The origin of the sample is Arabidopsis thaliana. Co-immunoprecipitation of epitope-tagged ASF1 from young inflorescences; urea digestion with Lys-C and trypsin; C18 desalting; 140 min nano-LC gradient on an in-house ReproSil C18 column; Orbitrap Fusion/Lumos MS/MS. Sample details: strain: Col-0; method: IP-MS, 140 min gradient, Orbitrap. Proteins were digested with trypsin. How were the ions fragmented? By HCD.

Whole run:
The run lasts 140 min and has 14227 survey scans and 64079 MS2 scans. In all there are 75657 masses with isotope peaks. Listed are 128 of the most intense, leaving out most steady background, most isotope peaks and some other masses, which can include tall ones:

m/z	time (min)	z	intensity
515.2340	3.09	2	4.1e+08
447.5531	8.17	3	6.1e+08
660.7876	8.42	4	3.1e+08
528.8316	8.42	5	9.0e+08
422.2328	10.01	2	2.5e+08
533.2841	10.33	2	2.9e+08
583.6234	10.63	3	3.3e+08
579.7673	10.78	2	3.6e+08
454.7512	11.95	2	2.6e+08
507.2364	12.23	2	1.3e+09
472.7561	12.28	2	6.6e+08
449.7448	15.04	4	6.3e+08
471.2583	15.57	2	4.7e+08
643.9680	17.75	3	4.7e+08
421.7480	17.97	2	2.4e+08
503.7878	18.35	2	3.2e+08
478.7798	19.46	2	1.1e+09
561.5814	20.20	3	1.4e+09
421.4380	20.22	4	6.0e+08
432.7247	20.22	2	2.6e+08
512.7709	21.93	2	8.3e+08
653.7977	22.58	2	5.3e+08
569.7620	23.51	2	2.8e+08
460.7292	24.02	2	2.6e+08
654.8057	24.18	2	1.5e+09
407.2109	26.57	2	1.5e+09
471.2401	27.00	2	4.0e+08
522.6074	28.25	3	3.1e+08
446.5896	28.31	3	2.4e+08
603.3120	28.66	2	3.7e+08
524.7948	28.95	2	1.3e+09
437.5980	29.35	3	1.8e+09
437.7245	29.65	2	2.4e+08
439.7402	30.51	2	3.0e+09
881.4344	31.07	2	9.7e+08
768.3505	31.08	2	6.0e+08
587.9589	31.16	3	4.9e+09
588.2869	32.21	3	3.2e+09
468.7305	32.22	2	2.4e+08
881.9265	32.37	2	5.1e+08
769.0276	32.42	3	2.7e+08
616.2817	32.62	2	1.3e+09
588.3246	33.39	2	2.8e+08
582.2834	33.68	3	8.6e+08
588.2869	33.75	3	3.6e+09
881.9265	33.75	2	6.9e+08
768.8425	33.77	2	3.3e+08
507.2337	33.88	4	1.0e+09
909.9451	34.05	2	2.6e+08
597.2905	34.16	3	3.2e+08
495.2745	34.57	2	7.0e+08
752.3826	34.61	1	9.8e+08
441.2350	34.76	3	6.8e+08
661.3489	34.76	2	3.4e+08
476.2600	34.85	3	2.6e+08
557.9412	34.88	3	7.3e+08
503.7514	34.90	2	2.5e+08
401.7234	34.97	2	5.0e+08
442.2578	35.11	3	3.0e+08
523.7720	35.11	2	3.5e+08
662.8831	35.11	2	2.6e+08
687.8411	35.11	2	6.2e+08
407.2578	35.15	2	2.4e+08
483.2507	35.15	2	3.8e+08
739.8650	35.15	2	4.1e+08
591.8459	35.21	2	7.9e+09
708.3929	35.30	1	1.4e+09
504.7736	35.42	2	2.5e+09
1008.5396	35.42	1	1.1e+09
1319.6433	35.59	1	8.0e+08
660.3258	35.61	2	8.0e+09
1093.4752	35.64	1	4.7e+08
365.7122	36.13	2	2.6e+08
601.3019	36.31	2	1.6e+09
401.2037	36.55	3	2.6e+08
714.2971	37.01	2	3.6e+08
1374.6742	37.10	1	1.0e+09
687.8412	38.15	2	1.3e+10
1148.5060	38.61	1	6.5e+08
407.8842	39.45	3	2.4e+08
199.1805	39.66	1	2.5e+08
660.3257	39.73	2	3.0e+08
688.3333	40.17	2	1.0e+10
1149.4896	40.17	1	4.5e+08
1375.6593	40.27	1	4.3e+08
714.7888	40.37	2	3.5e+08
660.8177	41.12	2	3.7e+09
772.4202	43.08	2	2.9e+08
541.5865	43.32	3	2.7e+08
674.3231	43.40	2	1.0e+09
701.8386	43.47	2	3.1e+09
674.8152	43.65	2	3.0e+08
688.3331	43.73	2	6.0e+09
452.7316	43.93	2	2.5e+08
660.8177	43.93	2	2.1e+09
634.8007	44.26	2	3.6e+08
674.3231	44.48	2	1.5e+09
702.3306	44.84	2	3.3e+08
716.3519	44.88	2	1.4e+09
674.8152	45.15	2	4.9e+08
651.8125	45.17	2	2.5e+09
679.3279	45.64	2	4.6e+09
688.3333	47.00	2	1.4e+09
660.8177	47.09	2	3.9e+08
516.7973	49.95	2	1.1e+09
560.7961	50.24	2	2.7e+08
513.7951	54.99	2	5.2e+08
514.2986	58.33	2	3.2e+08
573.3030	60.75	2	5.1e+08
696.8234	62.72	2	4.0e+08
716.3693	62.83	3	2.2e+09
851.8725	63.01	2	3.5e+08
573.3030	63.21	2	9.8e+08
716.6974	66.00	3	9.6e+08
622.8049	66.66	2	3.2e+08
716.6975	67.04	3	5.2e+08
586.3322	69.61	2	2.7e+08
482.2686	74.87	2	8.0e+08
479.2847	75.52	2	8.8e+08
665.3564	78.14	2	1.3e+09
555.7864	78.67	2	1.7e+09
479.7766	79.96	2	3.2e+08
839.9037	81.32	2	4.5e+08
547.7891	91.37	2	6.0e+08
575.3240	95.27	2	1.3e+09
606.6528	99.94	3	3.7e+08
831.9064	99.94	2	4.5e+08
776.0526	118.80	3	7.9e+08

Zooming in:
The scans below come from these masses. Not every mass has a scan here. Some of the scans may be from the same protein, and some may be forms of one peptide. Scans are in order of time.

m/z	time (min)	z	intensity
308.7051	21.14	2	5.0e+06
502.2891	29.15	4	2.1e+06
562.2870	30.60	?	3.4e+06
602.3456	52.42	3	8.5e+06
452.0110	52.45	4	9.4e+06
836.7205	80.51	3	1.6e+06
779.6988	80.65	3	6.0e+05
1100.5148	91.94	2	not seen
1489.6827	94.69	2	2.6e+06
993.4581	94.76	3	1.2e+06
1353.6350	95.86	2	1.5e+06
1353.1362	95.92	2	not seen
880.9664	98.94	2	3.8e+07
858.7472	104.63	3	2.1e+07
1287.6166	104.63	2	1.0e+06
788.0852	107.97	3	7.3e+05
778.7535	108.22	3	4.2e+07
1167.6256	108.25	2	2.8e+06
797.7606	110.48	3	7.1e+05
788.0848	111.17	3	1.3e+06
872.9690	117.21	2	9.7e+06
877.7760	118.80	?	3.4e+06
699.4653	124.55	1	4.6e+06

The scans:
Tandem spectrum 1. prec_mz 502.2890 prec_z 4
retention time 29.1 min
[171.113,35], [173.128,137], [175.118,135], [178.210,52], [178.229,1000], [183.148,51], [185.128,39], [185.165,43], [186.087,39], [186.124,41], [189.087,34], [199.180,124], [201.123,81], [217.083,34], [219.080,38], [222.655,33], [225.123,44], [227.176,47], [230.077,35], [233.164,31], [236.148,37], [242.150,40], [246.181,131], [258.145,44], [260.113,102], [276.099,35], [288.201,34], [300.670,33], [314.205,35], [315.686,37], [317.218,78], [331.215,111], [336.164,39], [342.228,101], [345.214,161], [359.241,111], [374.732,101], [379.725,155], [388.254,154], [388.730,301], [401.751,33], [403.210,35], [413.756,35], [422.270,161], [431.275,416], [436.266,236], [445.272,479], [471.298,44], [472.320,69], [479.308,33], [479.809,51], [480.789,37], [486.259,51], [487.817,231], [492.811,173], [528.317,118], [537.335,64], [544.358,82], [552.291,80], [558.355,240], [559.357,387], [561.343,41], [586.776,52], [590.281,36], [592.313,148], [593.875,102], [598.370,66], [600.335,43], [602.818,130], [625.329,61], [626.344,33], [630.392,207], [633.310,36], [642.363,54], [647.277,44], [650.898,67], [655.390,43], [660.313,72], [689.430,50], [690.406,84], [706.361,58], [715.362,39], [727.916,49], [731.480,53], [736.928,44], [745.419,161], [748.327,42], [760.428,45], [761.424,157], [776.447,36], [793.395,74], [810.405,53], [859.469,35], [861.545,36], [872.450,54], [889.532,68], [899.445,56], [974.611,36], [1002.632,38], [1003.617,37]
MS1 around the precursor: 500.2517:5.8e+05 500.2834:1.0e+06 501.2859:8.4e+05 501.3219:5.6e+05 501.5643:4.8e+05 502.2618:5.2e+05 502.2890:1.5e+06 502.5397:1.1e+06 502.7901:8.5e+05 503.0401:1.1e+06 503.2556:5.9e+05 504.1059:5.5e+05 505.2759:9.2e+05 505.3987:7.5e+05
Candidate: GKRPIHSILIANNGM(ox)AAVK
Match confidence: 99%
From: Acetyl-CoA carboxylase 1 (ACC1, Q38970)
Peak annotations: 445.272 is b8^2, 388.730 is b7^2, 558.355 is b10^2, 436.266 is b8-H2O^2, 492.811 is b9-H2O^2, 345.214 is b6^2, 379.725 is b7-H2O^2, 388.254 is y4, 592.313 is y6, 246.181 is y2, 528.317 is y6-CH4SO, 593.875 is b11^2, 342.228 is b3, 317.218 is y3, 889.532 is b8, 650.898 is b12^2, 706.361 is y7, 689.430 is b6, 727.916 is b14-NH3^2, 186.124 is b2, 242.150 is internal AAV, 1002.632 is b9, 776.447 is b7, 861.545 is a8, 314.205 is internal SIL, 276.099 is internal GM(ox)A

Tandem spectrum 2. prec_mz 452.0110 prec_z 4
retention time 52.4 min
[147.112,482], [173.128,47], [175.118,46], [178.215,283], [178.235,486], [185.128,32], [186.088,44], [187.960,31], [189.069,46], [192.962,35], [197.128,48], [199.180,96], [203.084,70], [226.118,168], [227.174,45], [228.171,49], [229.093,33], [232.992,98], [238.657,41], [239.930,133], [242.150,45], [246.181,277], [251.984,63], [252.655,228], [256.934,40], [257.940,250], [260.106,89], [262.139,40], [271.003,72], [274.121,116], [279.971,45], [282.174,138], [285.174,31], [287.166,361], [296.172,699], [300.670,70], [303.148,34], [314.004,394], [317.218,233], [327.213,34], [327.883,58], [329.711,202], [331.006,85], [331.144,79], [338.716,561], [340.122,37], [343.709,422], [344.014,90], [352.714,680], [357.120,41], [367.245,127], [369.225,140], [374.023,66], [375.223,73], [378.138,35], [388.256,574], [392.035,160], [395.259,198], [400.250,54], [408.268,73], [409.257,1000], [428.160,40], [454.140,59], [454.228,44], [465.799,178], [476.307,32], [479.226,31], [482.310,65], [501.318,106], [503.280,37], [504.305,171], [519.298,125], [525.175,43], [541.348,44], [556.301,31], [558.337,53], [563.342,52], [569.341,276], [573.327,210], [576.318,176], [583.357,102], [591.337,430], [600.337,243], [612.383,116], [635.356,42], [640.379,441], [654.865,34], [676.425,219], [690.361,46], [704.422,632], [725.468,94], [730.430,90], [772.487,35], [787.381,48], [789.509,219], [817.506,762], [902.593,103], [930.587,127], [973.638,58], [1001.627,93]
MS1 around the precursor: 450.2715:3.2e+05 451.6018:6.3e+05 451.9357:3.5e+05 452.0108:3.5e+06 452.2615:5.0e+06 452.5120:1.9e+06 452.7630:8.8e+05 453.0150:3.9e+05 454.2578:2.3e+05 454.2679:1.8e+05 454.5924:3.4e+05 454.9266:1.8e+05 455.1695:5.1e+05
Against scan 1, this peptide measures about 201.11 Da lighter. Shared peaks include that scan's y2, y3 and y4.
Candidate: RPIHSILIANNGMAAVK
Match confidence: 99%
From: Acetyl-CoA carboxylase 1 (ACC1, Q38970)
Peak annotations: 409.257 is b7^2, 817.506 is b7, 296.172 is b5^2, 352.714 is b6^2, 704.422 is b6, 388.256 is y4, 147.112 is y1, 591.337 is b5, 343.709 is b6-H2O^2, 287.166 is b5-H2O^2, 246.181 is y2, 317.218 is y3, 252.655 is b4^2, 676.425 is a6, 789.509 is a7, 573.327 is b5-H2O, 465.799 is b8^2, 576.318 is y6, 504.305 is b4, 930.587 is b8, 367.245 is b3, 519.298 is y5, 274.121 is internal MAA, 501.318 is b9^2, 902.593 is a8, 199.180 is internal IL-CO, 1001.627 is b9, 260.106 is internal GMA, 331.144 is internal GMAA, 203.084 is internal MA, 973.638 is a9, 400.250 is b7-H2O^2, 558.337 is b10^2, 563.342 is a5, 228.171 is y2-H2O, 787.381 is y8-NH3, 175.118 is b3-H2O^2, 690.361 is y7, 189.069 is internal GM, 227.174 is internal IL, 242.150 is internal AAV, 186.088 is internal AN, 635.356 is b12-NH3^2, 229.093 is internal NN, 476.307 is a4, 185.128 is internal IA
Looks chimeric with: ATFTLPPR (2+), giving 369.225 is y3, 482.310 is y4, 583.357 is y5, 730.430 is y6

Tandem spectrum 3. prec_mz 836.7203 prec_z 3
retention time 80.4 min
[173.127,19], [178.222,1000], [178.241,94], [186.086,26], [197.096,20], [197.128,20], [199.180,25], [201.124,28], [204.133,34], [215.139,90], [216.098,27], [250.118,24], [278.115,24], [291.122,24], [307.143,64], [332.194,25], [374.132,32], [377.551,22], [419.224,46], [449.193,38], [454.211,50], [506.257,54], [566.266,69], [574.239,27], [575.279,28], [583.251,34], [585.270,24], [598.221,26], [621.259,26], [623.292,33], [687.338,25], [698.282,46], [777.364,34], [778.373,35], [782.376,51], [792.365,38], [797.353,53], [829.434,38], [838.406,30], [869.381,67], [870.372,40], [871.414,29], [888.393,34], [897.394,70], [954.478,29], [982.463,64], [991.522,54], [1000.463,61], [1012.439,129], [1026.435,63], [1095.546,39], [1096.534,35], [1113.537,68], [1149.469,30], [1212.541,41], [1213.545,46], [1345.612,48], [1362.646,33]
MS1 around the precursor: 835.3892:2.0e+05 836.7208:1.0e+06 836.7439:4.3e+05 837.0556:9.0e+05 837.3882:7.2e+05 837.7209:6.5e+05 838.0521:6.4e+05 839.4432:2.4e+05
Candidate: GNHSAVGPGINYETVSQVDEFC(cam)K
Match confidence: 99%
From: Acetyl-CoA carboxylase 1 (ACC1, Q38970)
Peak annotations: 1012.439 is y8, 566.266 is b6, 307.143 is y2, 797.353 is y6, 454.211 is y3, 698.282 is y5, 1213.545 is y10 iso1, 1212.541 is y10, 792.365 is b16^2, 449.193 is b5-H2O, 583.251 is y4, 777.364 is b9, 623.292 is b7, 575.279 is b12-H2O^2, 291.122 is b3-H2O

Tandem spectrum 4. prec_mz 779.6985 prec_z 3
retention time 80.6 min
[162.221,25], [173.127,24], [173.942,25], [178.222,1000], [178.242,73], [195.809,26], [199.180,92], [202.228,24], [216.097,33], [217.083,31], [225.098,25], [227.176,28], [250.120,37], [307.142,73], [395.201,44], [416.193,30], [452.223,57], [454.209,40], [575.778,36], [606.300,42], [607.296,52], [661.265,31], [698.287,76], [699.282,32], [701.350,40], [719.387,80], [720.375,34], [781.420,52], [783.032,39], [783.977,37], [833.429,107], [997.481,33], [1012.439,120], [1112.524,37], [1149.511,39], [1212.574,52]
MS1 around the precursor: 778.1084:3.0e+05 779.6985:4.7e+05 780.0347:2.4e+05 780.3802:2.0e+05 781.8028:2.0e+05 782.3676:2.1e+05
Against scan 3, this peptide measures about 171.07 Da lighter. Recurring here: scan 3's y2, y3, y5 and y8. Moved by the same mass: that scan's b6 to 395.201 (b4 here), b7 to 452.223 (b5 here), b9 to 606.300 (b7 here).
Candidate: HSAVGPGINYETVSQVDEFC(cam)K
Match confidence: 99%
From: Acetyl-CoA carboxylase 1 (ACC1, Q38970)
Peak annotations: 1012.439 is y8, 833.429 is b9, 719.387 is b8, 698.287 is y5, 307.142 is y2, 452.223 is b5, 1212.574 is y10, 395.201 is b4, 606.300 is b7, 454.209 is y3, 225.098 is b2

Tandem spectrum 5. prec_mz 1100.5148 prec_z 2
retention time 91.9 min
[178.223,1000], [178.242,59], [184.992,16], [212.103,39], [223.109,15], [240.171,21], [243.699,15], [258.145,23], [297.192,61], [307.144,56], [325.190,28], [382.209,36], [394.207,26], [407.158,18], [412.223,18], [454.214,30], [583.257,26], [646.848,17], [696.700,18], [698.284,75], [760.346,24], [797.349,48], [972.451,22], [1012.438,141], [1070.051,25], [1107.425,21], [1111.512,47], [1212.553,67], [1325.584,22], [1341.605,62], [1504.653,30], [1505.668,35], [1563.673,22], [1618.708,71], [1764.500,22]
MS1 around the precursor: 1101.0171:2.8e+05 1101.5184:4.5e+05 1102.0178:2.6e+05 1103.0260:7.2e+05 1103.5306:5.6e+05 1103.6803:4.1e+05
Compared with scan 4, this peptide measures about 137.06 Da lighter. Recurring here: scan 4's y2, y3, y5, y8 and y10. Shifted by that mass: scan 4's b4 to 258.145 (b3 here).
Candidate: SAVGPGINYETVSQVDEFC(cam)K
Match confidence: 99%
From: Acetyl-CoA carboxylase 1 (ACC1, Q38970)
Peak annotations: 1012.438 is y8, 698.284 is y5, 1618.708 is y13, 1212.553 is y10, 1341.605 is y11, 307.144 is y2, 797.349 is y6, 1111.512 is y9, 212.103 is internal GPG, 382.209 is internal PGIN, 1505.668 is y12 iso1, 1504.653 is y12, 454.214 is y3, 325.190 is internal AVGP, 394.207 is b5-H2O, 583.257 is y4, 258.145 is b3, 407.158 is internal NYE, 412.223 is b5

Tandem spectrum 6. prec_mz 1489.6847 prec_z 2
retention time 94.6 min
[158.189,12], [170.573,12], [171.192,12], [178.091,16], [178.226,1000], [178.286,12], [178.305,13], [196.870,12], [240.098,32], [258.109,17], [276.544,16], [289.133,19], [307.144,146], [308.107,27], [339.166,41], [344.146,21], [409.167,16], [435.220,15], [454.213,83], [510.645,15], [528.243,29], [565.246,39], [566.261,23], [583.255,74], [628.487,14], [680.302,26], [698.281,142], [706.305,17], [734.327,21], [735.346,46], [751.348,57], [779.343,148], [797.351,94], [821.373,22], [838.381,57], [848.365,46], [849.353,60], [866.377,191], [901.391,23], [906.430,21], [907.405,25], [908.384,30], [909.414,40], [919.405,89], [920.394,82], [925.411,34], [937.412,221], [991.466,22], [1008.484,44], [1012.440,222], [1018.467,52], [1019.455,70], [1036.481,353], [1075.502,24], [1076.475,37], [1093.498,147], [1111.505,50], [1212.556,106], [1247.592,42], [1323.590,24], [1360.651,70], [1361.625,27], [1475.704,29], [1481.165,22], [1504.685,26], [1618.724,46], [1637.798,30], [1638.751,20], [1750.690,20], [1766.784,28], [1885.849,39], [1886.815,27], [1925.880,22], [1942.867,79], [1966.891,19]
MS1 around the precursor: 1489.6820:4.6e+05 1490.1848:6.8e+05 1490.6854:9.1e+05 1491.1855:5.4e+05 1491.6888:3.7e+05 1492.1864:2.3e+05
Compared with scan 3, this peptide measures about 470.22 Da heavier. The peaks in common include that scan's y2, y3, y4, y5, y6, y8 and y10. Moved by the same mass: scan 3's b6 to 1036.481 (b11 here), b7 to 1093.498 (b12 here), b9 to 1247.592 (b14 here).
Candidate: (ac)-AGSVNGNHSAVGPGINYETVSQVDEFC(cam)K
Match confidence: 99%
From: Acetyl-CoA carboxylase 1 (ACC1, Q38970)
Peak annotations: 1036.481 is b11, 1012.440 is y8, 937.412 is b10, 866.377 is b9, 779.343 is b8, 1093.498 is b12, 307.144 is y2, 698.281 is y5, 1212.556 is y10, 797.351 is y6, 919.405 is b10-H2O, 454.213 is y3, 920.394 is b10-NH3, 1942.867 is y17, 583.255 is y4, 1019.455 is b11-NH3, 1360.651 is b15, 849.353 is b9-NH3, 751.348 is a8, 838.381 is a9, 1018.467 is b11-H2O, 1111.505 is y9, 848.365 is b9-H2O, 1618.724 is y13, 1008.484 is a11, 1247.592 is b14, 339.166 is b4-H2O, 909.414 is a10, 1885.849 is y16, 565.246 is y4-H2O, 1076.475 is b12-NH3, 925.411 is y7, 240.098 is b3-H2O, 908.384 is y7-NH3, 528.243 is b6, 1766.784 is b18, 308.107 is internal FC(cam), 1504.685 is y12, 907.405 is y7-H2O, 1075.502 is b12-H2O, 1323.590 is y11-H2O, 1481.165 is prec-NH3^2, 1925.880 is y17-NH3, 344.146 is internal VDE, 289.133 is y2-H2O, 258.109 is b3

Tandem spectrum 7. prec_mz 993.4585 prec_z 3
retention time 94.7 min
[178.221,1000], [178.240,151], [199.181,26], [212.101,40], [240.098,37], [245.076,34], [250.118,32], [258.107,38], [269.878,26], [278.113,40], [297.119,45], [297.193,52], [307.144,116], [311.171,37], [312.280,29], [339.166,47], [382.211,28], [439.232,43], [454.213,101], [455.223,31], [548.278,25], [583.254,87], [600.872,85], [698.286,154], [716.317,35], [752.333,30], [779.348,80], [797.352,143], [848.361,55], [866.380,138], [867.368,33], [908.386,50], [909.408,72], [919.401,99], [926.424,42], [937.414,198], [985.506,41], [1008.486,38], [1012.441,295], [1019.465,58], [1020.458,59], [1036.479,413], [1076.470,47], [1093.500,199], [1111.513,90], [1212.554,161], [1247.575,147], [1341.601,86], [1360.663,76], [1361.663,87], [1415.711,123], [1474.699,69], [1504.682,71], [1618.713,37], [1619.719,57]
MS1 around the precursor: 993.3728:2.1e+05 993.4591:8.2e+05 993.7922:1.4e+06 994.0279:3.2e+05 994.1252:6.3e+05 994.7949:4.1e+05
The same neutral mass as scan 6, at another charge and at about the same time. Shared peaks include that scan's y4, y5, y6, y8, y9, y10, y12 and y13.
Candidate: (ac)-AGSVNGNHSAVGPGINYETVSQVDEFC(cam)K
Match confidence: 99%
From: Acetyl-CoA carboxylase 1 (ACC1, Q38970)
Peak annotations: 1036.479 is b11, 1012.441 is y8, 1093.500 is b12, 937.414 is b10, 1212.554 is y10, 698.286 is y5, 1247.575 is b14, 797.352 is y6, 866.380 is b9, 307.144 is y2, 454.213 is y3, 919.401 is b10-H2O, 1111.513 is y9, 583.254 is y4, 1361.663 is b15 iso1, 1341.601 is y11, 779.348 is b8, 1360.663 is b15, 1504.682 is y12, 1474.699 is b16, 1019.465 is b11-NH3, 1619.719 is y13 iso1, 848.361 is b9-H2O, 908.386 is y7-NH3, 339.166 is b4-H2O, 1076.470 is b12-NH3, 278.113 is internal NY, 212.101 is internal GPG, 1008.486 is a11, 258.107 is b3, 240.098 is b3-H2O, 1618.713 is y13, 311.171 is internal VGPG, 245.076 is internal DE, 250.118 is internal NY-CO, 382.211 is internal PGIN

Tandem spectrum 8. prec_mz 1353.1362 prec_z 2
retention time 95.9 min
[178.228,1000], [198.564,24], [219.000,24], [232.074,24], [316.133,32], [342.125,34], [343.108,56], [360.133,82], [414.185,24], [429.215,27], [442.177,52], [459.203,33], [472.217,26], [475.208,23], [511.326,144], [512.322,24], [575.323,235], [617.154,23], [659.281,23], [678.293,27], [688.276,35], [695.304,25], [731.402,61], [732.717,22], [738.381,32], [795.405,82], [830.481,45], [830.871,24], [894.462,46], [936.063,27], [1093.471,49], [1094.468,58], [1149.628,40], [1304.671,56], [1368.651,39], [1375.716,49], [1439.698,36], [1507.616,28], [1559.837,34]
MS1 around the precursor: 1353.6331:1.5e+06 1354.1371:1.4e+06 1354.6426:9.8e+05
Candidate: QAC(cam)VYTTEEAIASC(cam)QVVGYPAM(ox)IK
Match confidence: 90%
From: Acetyl-CoA carboxylase 1 (ACC1, Q38970)
Peak annotations: 575.323 is y5, 511.326 is y5-CH4SO, 360.133 is b3, 795.405 is y7, 731.402 is y7-CH4SO, 1304.671 is y12-CH4SO, 343.108 is b3-NH3, 442.177 is b4-NH3, 894.462 is y8, 830.481 is y8-CH4SO, 1368.651 is y12, 1439.698 is y13, 342.125 is b3-H2O, 459.203 is b4, 738.381 is y6, 316.133 is internal PAM(ox), 429.215 is internal PAM(ox)I

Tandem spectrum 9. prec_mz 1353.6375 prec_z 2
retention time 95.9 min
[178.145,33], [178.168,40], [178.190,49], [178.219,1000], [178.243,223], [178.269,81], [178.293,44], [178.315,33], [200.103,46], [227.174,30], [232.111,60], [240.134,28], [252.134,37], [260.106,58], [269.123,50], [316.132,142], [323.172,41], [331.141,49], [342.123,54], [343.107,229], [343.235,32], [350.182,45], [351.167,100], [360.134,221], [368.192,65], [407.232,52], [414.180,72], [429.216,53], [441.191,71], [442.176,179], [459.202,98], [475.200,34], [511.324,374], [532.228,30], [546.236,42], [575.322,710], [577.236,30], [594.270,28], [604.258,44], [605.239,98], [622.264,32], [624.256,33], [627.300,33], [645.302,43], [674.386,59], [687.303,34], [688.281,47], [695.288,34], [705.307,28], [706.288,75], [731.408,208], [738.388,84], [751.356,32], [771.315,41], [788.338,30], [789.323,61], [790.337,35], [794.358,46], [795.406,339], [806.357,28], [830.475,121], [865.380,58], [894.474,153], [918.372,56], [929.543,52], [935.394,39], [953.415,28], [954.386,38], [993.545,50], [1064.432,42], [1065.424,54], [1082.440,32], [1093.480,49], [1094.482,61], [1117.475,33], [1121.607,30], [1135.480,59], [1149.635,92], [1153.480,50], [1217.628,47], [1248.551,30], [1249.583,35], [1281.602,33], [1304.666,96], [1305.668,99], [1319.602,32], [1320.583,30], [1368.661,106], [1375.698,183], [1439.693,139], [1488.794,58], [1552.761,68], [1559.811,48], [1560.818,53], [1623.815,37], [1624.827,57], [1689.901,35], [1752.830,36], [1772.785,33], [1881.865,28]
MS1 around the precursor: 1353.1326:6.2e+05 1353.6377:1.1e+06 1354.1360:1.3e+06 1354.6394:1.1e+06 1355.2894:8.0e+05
Candidate: QAC(cam)VYTTEEAIASC(cam)QVVGYPAM(ox)IK isolated at M+1
Match confidence: 99%
From: Acetyl-CoA carboxylase 1 (ACC1, Q38970)
Peak annotations: 575.322 is y5, 511.324 is y5-CH4SO, 795.406 is y7, 343.107 is b3-NH3, 360.134 is b3, 731.408 is y7-CH4SO, 1375.698 is y13-CH4SO, 442.176 is b4-NH3, 894.474 is y8, 316.132 is internal PAM(ox), 1439.693 is y13, 830.475 is y8-CH4SO, 1368.661 is y12, 1305.668 is y12-CH4SO iso1, 459.202 is b4, 605.239 is b5-NH3, 1304.666 is y12-CH4SO, 738.388 is y6, 706.288 is b6-NH3, 441.191 is b4-H2O, 232.111 is internal C(cam)V-CO, 674.386 is y6-CH4SO, 1135.480 is b10-H2O, 1488.794 is y14-CH4SO, 260.106 is internal C(cam)V, 1624.827 is y15 iso1, 1065.424 is b9-NH3, 342.123 is b3-H2O, 429.216 is internal PAM(ox)I, 407.232 is y3, 929.543 is y9-CH4SO, 1153.480 is b10, 993.545 is y9, 331.141 is internal AC(cam)V, 1217.628 is y11-CH4SO, 200.103 is b2, 604.258 is b5-H2O, 1064.432 is b9-H2O, 935.394 is b8-H2O, 1623.815 is y15, 475.200 is internal SC(cam)QV, 1082.440 is b9, 343.235 is y3-CH4SO, 622.264 is b5, 1319.602 is b12-H2O, 1320.583 is b12-NH3, 1248.551 is b11-H2O, 1121.607 is y10, 953.415 is b8, 705.307 is b6-H2O, 806.357 is b7-H2O, 594.270 is a5

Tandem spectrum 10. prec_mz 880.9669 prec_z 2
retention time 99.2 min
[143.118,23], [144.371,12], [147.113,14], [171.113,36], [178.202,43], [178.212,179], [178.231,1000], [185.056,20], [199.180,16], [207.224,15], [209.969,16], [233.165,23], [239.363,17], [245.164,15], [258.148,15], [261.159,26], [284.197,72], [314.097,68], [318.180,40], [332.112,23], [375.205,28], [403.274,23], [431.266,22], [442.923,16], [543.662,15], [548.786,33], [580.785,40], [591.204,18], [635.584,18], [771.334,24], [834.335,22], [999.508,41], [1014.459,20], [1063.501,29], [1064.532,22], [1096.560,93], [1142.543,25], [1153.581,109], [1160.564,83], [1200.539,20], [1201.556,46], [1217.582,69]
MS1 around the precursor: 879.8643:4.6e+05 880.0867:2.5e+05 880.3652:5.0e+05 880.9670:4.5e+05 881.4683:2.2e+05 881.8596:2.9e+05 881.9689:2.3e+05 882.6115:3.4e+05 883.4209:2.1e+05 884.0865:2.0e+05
Candidate: GIIFLGPPASSM(ox)AALGDK
Match confidence: 90%
From: Acetyl-CoA carboxylase 1 (ACC1, Q38970)
Peak annotations: 1153.581 is y13-CH4SO, 1096.560 is y12-CH4SO, 1160.564 is y12, 284.197 is b3, 1217.582 is y13, 999.508 is y11-CH4SO, 580.785 is y12^2, 171.113 is b2, 548.786 is y12-CH4SO^2, 1063.501 is y11, 1142.543 is y12-H2O, 143.118 is a2, 431.266 is b4, 147.113 is y1

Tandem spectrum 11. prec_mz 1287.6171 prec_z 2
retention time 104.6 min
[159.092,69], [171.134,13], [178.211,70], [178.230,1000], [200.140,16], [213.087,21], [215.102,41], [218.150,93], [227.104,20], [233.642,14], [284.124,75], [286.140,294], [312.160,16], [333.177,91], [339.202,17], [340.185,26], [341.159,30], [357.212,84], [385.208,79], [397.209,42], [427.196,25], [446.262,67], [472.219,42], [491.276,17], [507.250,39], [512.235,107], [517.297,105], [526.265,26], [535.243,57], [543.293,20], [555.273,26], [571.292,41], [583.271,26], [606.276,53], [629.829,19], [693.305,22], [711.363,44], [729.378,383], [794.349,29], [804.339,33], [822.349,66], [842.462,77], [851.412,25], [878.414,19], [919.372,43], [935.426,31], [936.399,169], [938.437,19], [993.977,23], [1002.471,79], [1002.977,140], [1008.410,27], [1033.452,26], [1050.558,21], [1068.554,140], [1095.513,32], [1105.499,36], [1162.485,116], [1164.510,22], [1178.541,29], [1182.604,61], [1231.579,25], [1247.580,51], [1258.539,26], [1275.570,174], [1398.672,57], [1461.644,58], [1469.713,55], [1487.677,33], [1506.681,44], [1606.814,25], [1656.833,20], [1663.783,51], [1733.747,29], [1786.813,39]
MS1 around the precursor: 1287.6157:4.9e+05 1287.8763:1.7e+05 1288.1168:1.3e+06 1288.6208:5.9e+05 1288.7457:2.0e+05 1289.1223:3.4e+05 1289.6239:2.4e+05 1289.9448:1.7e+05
Candidate: VDAVWPGWGHASENPELPDALDAK
Match confidence: 99%
From: Acetyl-CoA carboxylase 1 (ACC1, Q38970)
Peak annotations: 729.378 is y7, 286.140 is b3, 1068.554 is y10, 1002.977 is y19^2 iso1, 512.235 is internal PDALD, 517.297 is y5, 218.150 is y2, 333.177 is y3, 357.212 is a4, 385.208 is b4, 1002.471 is y19^2, 842.462 is y8, 284.124 is internal PDA, 159.092 is W immonium, 446.262 is y4, 1182.604 is y11, 535.243 is internal PGWGH, 1398.672 is y13, 1469.713 is y14, 606.276 is internal PGWGHA, 1663.783 is y16, 711.363 is y7-H2O, 1506.681 is b14, 397.209 is internal LPDA, 472.219 is internal DAVW, 571.292 is b5, 215.102 is b2, 1095.513 is y20^2, 341.159 is internal WPG, 583.271 is internal PDALDA, 340.185 is internal PEL, 1050.558 is y10-H2O, 543.293 is a5, 200.140 is y2-H2O

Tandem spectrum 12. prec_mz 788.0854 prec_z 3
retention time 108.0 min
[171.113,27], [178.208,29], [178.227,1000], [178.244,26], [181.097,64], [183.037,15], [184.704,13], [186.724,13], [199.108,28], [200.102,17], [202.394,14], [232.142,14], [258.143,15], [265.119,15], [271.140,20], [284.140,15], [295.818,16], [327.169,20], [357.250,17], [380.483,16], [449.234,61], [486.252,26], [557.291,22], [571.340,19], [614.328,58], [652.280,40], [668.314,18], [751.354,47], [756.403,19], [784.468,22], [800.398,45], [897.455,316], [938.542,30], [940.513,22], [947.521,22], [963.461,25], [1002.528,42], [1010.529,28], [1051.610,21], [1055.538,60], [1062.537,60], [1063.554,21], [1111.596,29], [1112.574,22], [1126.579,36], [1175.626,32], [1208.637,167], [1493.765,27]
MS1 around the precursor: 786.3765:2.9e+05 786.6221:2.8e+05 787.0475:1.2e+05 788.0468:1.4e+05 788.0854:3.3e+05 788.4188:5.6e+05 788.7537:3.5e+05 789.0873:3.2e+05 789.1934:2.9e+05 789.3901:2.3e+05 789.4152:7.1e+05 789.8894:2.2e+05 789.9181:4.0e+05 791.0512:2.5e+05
Candidate: IGSS(fo)LIAQAADVPTLPWSGSHVK
Match confidence: 60%
Lower-ranked matches: IGS(fo)SLIAQAADVPTLPWSGSHVK (prob. 5%); other (prob. 35%)
These differ only in where the modification sits.
From: Acetyl-CoA carboxylase 1 (ACC1, Q38970) (or a close relative), if the peptide is right
Peak annotations (first sequence): 897.455 is y8, 1208.637 is y11, 449.234 is y8^2, 1055.538 is b11, 614.328 is y6, 800.398 is y7, 652.280 is internal PWSGSH, 1111.596 is y10, 1010.529 is y9, 171.113 is b2, 1493.765 is y14, 486.252 is b5, 940.513 is b10, 271.140 is internal AQA, 258.143 is b3

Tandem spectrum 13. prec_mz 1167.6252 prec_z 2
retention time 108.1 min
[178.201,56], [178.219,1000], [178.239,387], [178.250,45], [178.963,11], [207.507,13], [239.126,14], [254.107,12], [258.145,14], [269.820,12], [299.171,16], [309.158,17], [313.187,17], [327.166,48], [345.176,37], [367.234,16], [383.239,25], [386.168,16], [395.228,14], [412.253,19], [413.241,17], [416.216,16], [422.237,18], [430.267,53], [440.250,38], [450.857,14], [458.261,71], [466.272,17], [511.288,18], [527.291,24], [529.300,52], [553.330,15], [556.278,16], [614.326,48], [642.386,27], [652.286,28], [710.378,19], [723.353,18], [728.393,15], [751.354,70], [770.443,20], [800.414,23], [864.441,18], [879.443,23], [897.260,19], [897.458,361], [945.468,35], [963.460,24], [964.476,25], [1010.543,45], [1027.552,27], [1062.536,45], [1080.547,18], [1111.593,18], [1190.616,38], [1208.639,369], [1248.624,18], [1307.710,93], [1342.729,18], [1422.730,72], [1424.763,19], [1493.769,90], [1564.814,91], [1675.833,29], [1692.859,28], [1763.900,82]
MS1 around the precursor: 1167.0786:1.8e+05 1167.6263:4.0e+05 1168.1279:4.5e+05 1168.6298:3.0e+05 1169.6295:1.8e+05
Candidate: IGSSLIAQAADVPTLPWSGSHVK
Match confidence: 99%
From: Acetyl-CoA carboxylase 1 (ACC1, Q38970) (or a close relative)
Peak annotations: 1208.639 is y11, 897.458 is y8, 1307.710 is y12, 1564.814 is y15, 1493.769 is y14, 1763.900 is y17, 1422.730 is y13, 458.261 is b5, 430.267 is a5, 327.166 is b4-H2O, 614.326 is y6, 1010.543 is y9, 440.250 is b5-H2O, 1190.616 is y11-H2O, 345.176 is b4, 1675.833 is y16-NH3, 652.286 is internal PWSGSH, 1692.859 is y16, 642.386 is b7, 1027.552 is b11, 383.239 is y3, 527.291 is y5, 879.443 is y8-H2O, 800.414 is y7, 770.443 is b8, 1111.593 is y10, 313.187 is internal IAQ, 386.168 is internal QAAD, 553.330 is b6-H2O, 258.145 is b3

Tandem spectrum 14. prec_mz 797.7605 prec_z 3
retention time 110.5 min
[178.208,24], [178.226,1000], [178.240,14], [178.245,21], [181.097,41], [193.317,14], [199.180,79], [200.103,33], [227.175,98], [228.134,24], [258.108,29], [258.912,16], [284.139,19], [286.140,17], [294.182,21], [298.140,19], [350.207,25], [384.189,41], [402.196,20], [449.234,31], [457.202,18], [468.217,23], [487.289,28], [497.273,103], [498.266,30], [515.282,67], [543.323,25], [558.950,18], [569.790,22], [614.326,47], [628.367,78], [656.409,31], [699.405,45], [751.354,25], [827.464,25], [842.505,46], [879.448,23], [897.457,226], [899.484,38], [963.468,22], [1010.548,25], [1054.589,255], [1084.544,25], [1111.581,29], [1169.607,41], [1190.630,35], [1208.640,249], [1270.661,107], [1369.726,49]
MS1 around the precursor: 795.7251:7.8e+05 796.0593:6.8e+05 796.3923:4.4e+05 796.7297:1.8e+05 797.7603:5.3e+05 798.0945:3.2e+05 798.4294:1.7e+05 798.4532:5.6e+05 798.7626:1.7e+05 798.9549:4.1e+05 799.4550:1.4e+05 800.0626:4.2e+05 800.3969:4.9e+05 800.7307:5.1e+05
Relative to scan 13, this peptide measures about 57.02 Da heavier. The peaks in common include scan 13's y6, y8, y9, y10 and y11. Shifted by that mass: that scan's b4 to 402.196, b5 to 515.282, b7 to 699.405, b8 to 827.464.
Candidate: (cam)-IGSSLIAQAADVPTLPWSGSHVK
Match confidence: 75%
Lower-ranked matches: other (prob. 25%)
From: Acetyl-CoA carboxylase 1 (ACC1, Q38970) (or a close relative), if the peptide is right
Peak annotations: 1208.640 is y11, 897.457 is y8, 497.273 is b5-H2O, 628.367 is b6, 515.282 is b5, 614.326 is y6, 699.405 is b7, 384.189 is b4-H2O, 1190.630 is y11-H2O, 449.234 is y8^2, 1111.581 is y10, 258.108 is internal AAD, 487.289 is a5, 1084.544 is b11, 827.464 is b8, 1010.548 is y9, 228.134 is b2, 879.448 is y8-H2O, 402.196 is b4, 286.140 is internal ADV

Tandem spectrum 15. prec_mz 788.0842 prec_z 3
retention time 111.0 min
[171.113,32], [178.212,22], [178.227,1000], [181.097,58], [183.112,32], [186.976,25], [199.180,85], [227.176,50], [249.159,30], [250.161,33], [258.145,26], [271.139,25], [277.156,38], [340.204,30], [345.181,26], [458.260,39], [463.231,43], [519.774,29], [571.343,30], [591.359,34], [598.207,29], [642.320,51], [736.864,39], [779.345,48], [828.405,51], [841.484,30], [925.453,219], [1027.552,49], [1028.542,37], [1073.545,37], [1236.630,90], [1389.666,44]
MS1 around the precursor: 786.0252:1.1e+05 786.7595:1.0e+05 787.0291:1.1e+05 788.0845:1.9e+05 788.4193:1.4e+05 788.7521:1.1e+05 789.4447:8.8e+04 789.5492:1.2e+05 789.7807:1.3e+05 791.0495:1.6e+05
Candidate: IGSSLIAQAADVPTLPWS(fo)GSHVK
Match confidence: 45%
Lower-ranked matches: IGSSLIAQAADVPTLPWSGS(fo)HVK (prob. 45%); other (prob. 10%)
These differ only in where the modification sits.
From: Acetyl-CoA carboxylase 1 (ACC1, Q38970) (or a close relative)
Peak annotations (first sequence): 925.453 is y8, 1236.630 is y11, 642.320 is y6, 828.405 is y7, 1027.552 is b11, 463.231 is y8^2, 458.260 is b5, 171.113 is b2, 571.343 is b6, 841.484 is b9, 519.774 is y9^2, 258.145 is b3, 345.181 is b4, 271.139 is internal AQA

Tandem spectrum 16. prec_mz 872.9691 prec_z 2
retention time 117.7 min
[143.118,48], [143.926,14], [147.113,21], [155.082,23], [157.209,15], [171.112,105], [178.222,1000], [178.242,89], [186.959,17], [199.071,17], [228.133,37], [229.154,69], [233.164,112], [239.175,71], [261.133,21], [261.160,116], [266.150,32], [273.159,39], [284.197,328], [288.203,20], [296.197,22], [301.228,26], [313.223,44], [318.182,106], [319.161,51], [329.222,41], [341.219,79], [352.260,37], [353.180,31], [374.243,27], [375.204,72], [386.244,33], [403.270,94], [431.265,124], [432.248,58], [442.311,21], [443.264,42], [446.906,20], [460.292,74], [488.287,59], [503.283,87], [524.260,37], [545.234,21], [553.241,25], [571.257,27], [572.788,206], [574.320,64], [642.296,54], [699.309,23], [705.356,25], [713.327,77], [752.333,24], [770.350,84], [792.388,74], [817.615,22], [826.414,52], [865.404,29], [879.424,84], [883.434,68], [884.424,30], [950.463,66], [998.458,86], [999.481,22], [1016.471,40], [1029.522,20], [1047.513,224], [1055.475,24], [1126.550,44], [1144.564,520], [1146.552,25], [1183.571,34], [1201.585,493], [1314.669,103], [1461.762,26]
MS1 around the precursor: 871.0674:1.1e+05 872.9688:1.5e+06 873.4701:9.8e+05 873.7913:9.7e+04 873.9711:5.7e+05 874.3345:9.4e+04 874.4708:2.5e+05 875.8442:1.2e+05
Against scan 10, this peptide measures about 16.00 Da lighter. The peaks in common include that scan's b2, b3, b4 and y1. Moved by the same mass, divided by the ion's charge: that scan's y11 to 1047.513, y12 to 1144.564, y12^2 to 572.788, y13 to 1201.585.
Candidate: GIIFLGPPASSMAALGDK
Match confidence: 99%
From: Acetyl-CoA carboxylase 1 (ACC1, Q38970)
Peak annotations: 1144.564 is y12, 1201.585 is y13, 284.197 is b3, 1047.513 is y11, 572.788 is y12^2, 431.265 is b4, 261.160 is internal IF, 233.164 is internal IF-CO, 318.182 is internal FLG, 171.112 is b2, 1314.669 is y14, 403.270 is a4, 503.283 is y5, 879.424 is y9, 792.388 is y8, 950.463 is y10, 574.320 is y6, 432.248 is y4, 319.161 is y3, 143.118 is a2, 1126.550 is y12-H2O, 524.260 is y11^2, 1183.571 is y13-H2O, 266.150 is internal PPA, 353.180 is internal PPAS, 374.243 is internal IIF, 571.257 is internal PPASSM, 705.356 is y7, 155.082 is internal GP, 545.234 is internal PASSMA, 147.113 is y1

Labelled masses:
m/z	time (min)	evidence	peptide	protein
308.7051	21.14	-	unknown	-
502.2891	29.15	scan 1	GKRPIHSILIANNGM(ox)AAVK	ACC1
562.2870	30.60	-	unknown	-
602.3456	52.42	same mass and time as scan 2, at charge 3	RPIHSILIANNGMAAVK	ACC1
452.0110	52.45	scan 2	RPIHSILIANNGMAAVK	ACC1
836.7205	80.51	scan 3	GNHSAVGPGINYETVSQVDEFC(cam)K	ACC1
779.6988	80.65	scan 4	HSAVGPGINYETVSQVDEFC(cam)K	ACC1
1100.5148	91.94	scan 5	SAVGPGINYETVSQVDEFC(cam)K	ACC1
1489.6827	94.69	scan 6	(ac)-AGSVNGNHSAVGPGINYETVSQVDEFC(cam)K	ACC1
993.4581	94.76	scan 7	(ac)-AGSVNGNHSAVGPGINYETVSQVDEFC(cam)K	ACC1
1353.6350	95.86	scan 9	QAC(cam)VYTTEEAIASC(cam)QVVGYPAM(ox)IK isolated at M+1	ACC1
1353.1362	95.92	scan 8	QAC(cam)VYTTEEAIASC(cam)QVVGYPAM(ox)IK	ACC1
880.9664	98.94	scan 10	GIIFLGPPASSM(ox)AALGDK	ACC1
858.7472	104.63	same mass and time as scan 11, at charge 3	VDAVWPGWGHASENPELPDALDAK	ACC1
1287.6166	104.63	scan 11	VDAVWPGWGHASENPELPDALDAK	ACC1
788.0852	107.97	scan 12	IGSS(fo)LIAQAADVPTLPWSGSHVK (uncertain)	ACC1 (or a close relative), if the peptide is right
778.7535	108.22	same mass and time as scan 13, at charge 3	IGSSLIAQAADVPTLPWSGSHVK	ACC1 (or a close relative)
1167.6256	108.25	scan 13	IGSSLIAQAADVPTLPWSGSHVK	ACC1 (or a close relative)
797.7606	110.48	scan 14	(cam)-IGSSLIAQAADVPTLPWSGSHVK (uncertain)	ACC1 (or a close relative), if the peptide is right
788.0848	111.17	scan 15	IGSSLIAQAADVPTLPWS(fo)GSHVK (site uncertain)	ACC1 (or a close relative)
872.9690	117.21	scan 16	GIIFLGPPASSMAALGDK	ACC1
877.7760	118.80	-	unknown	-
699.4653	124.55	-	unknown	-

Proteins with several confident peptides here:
- Scans 1, 2, 3, 4, 5, 6, 7, 8, 9, 10, 11, 13, 15 and 16: 10 peptides of Acetyl-CoA carboxylase 1 (ACC1, Q38970). These scans cover residues 2-29, 33-51, 121-185 and 202-225 of its 2254 residues. 1 of the peptides could also come from a close relative. Scans 12 and 14 may belong here too.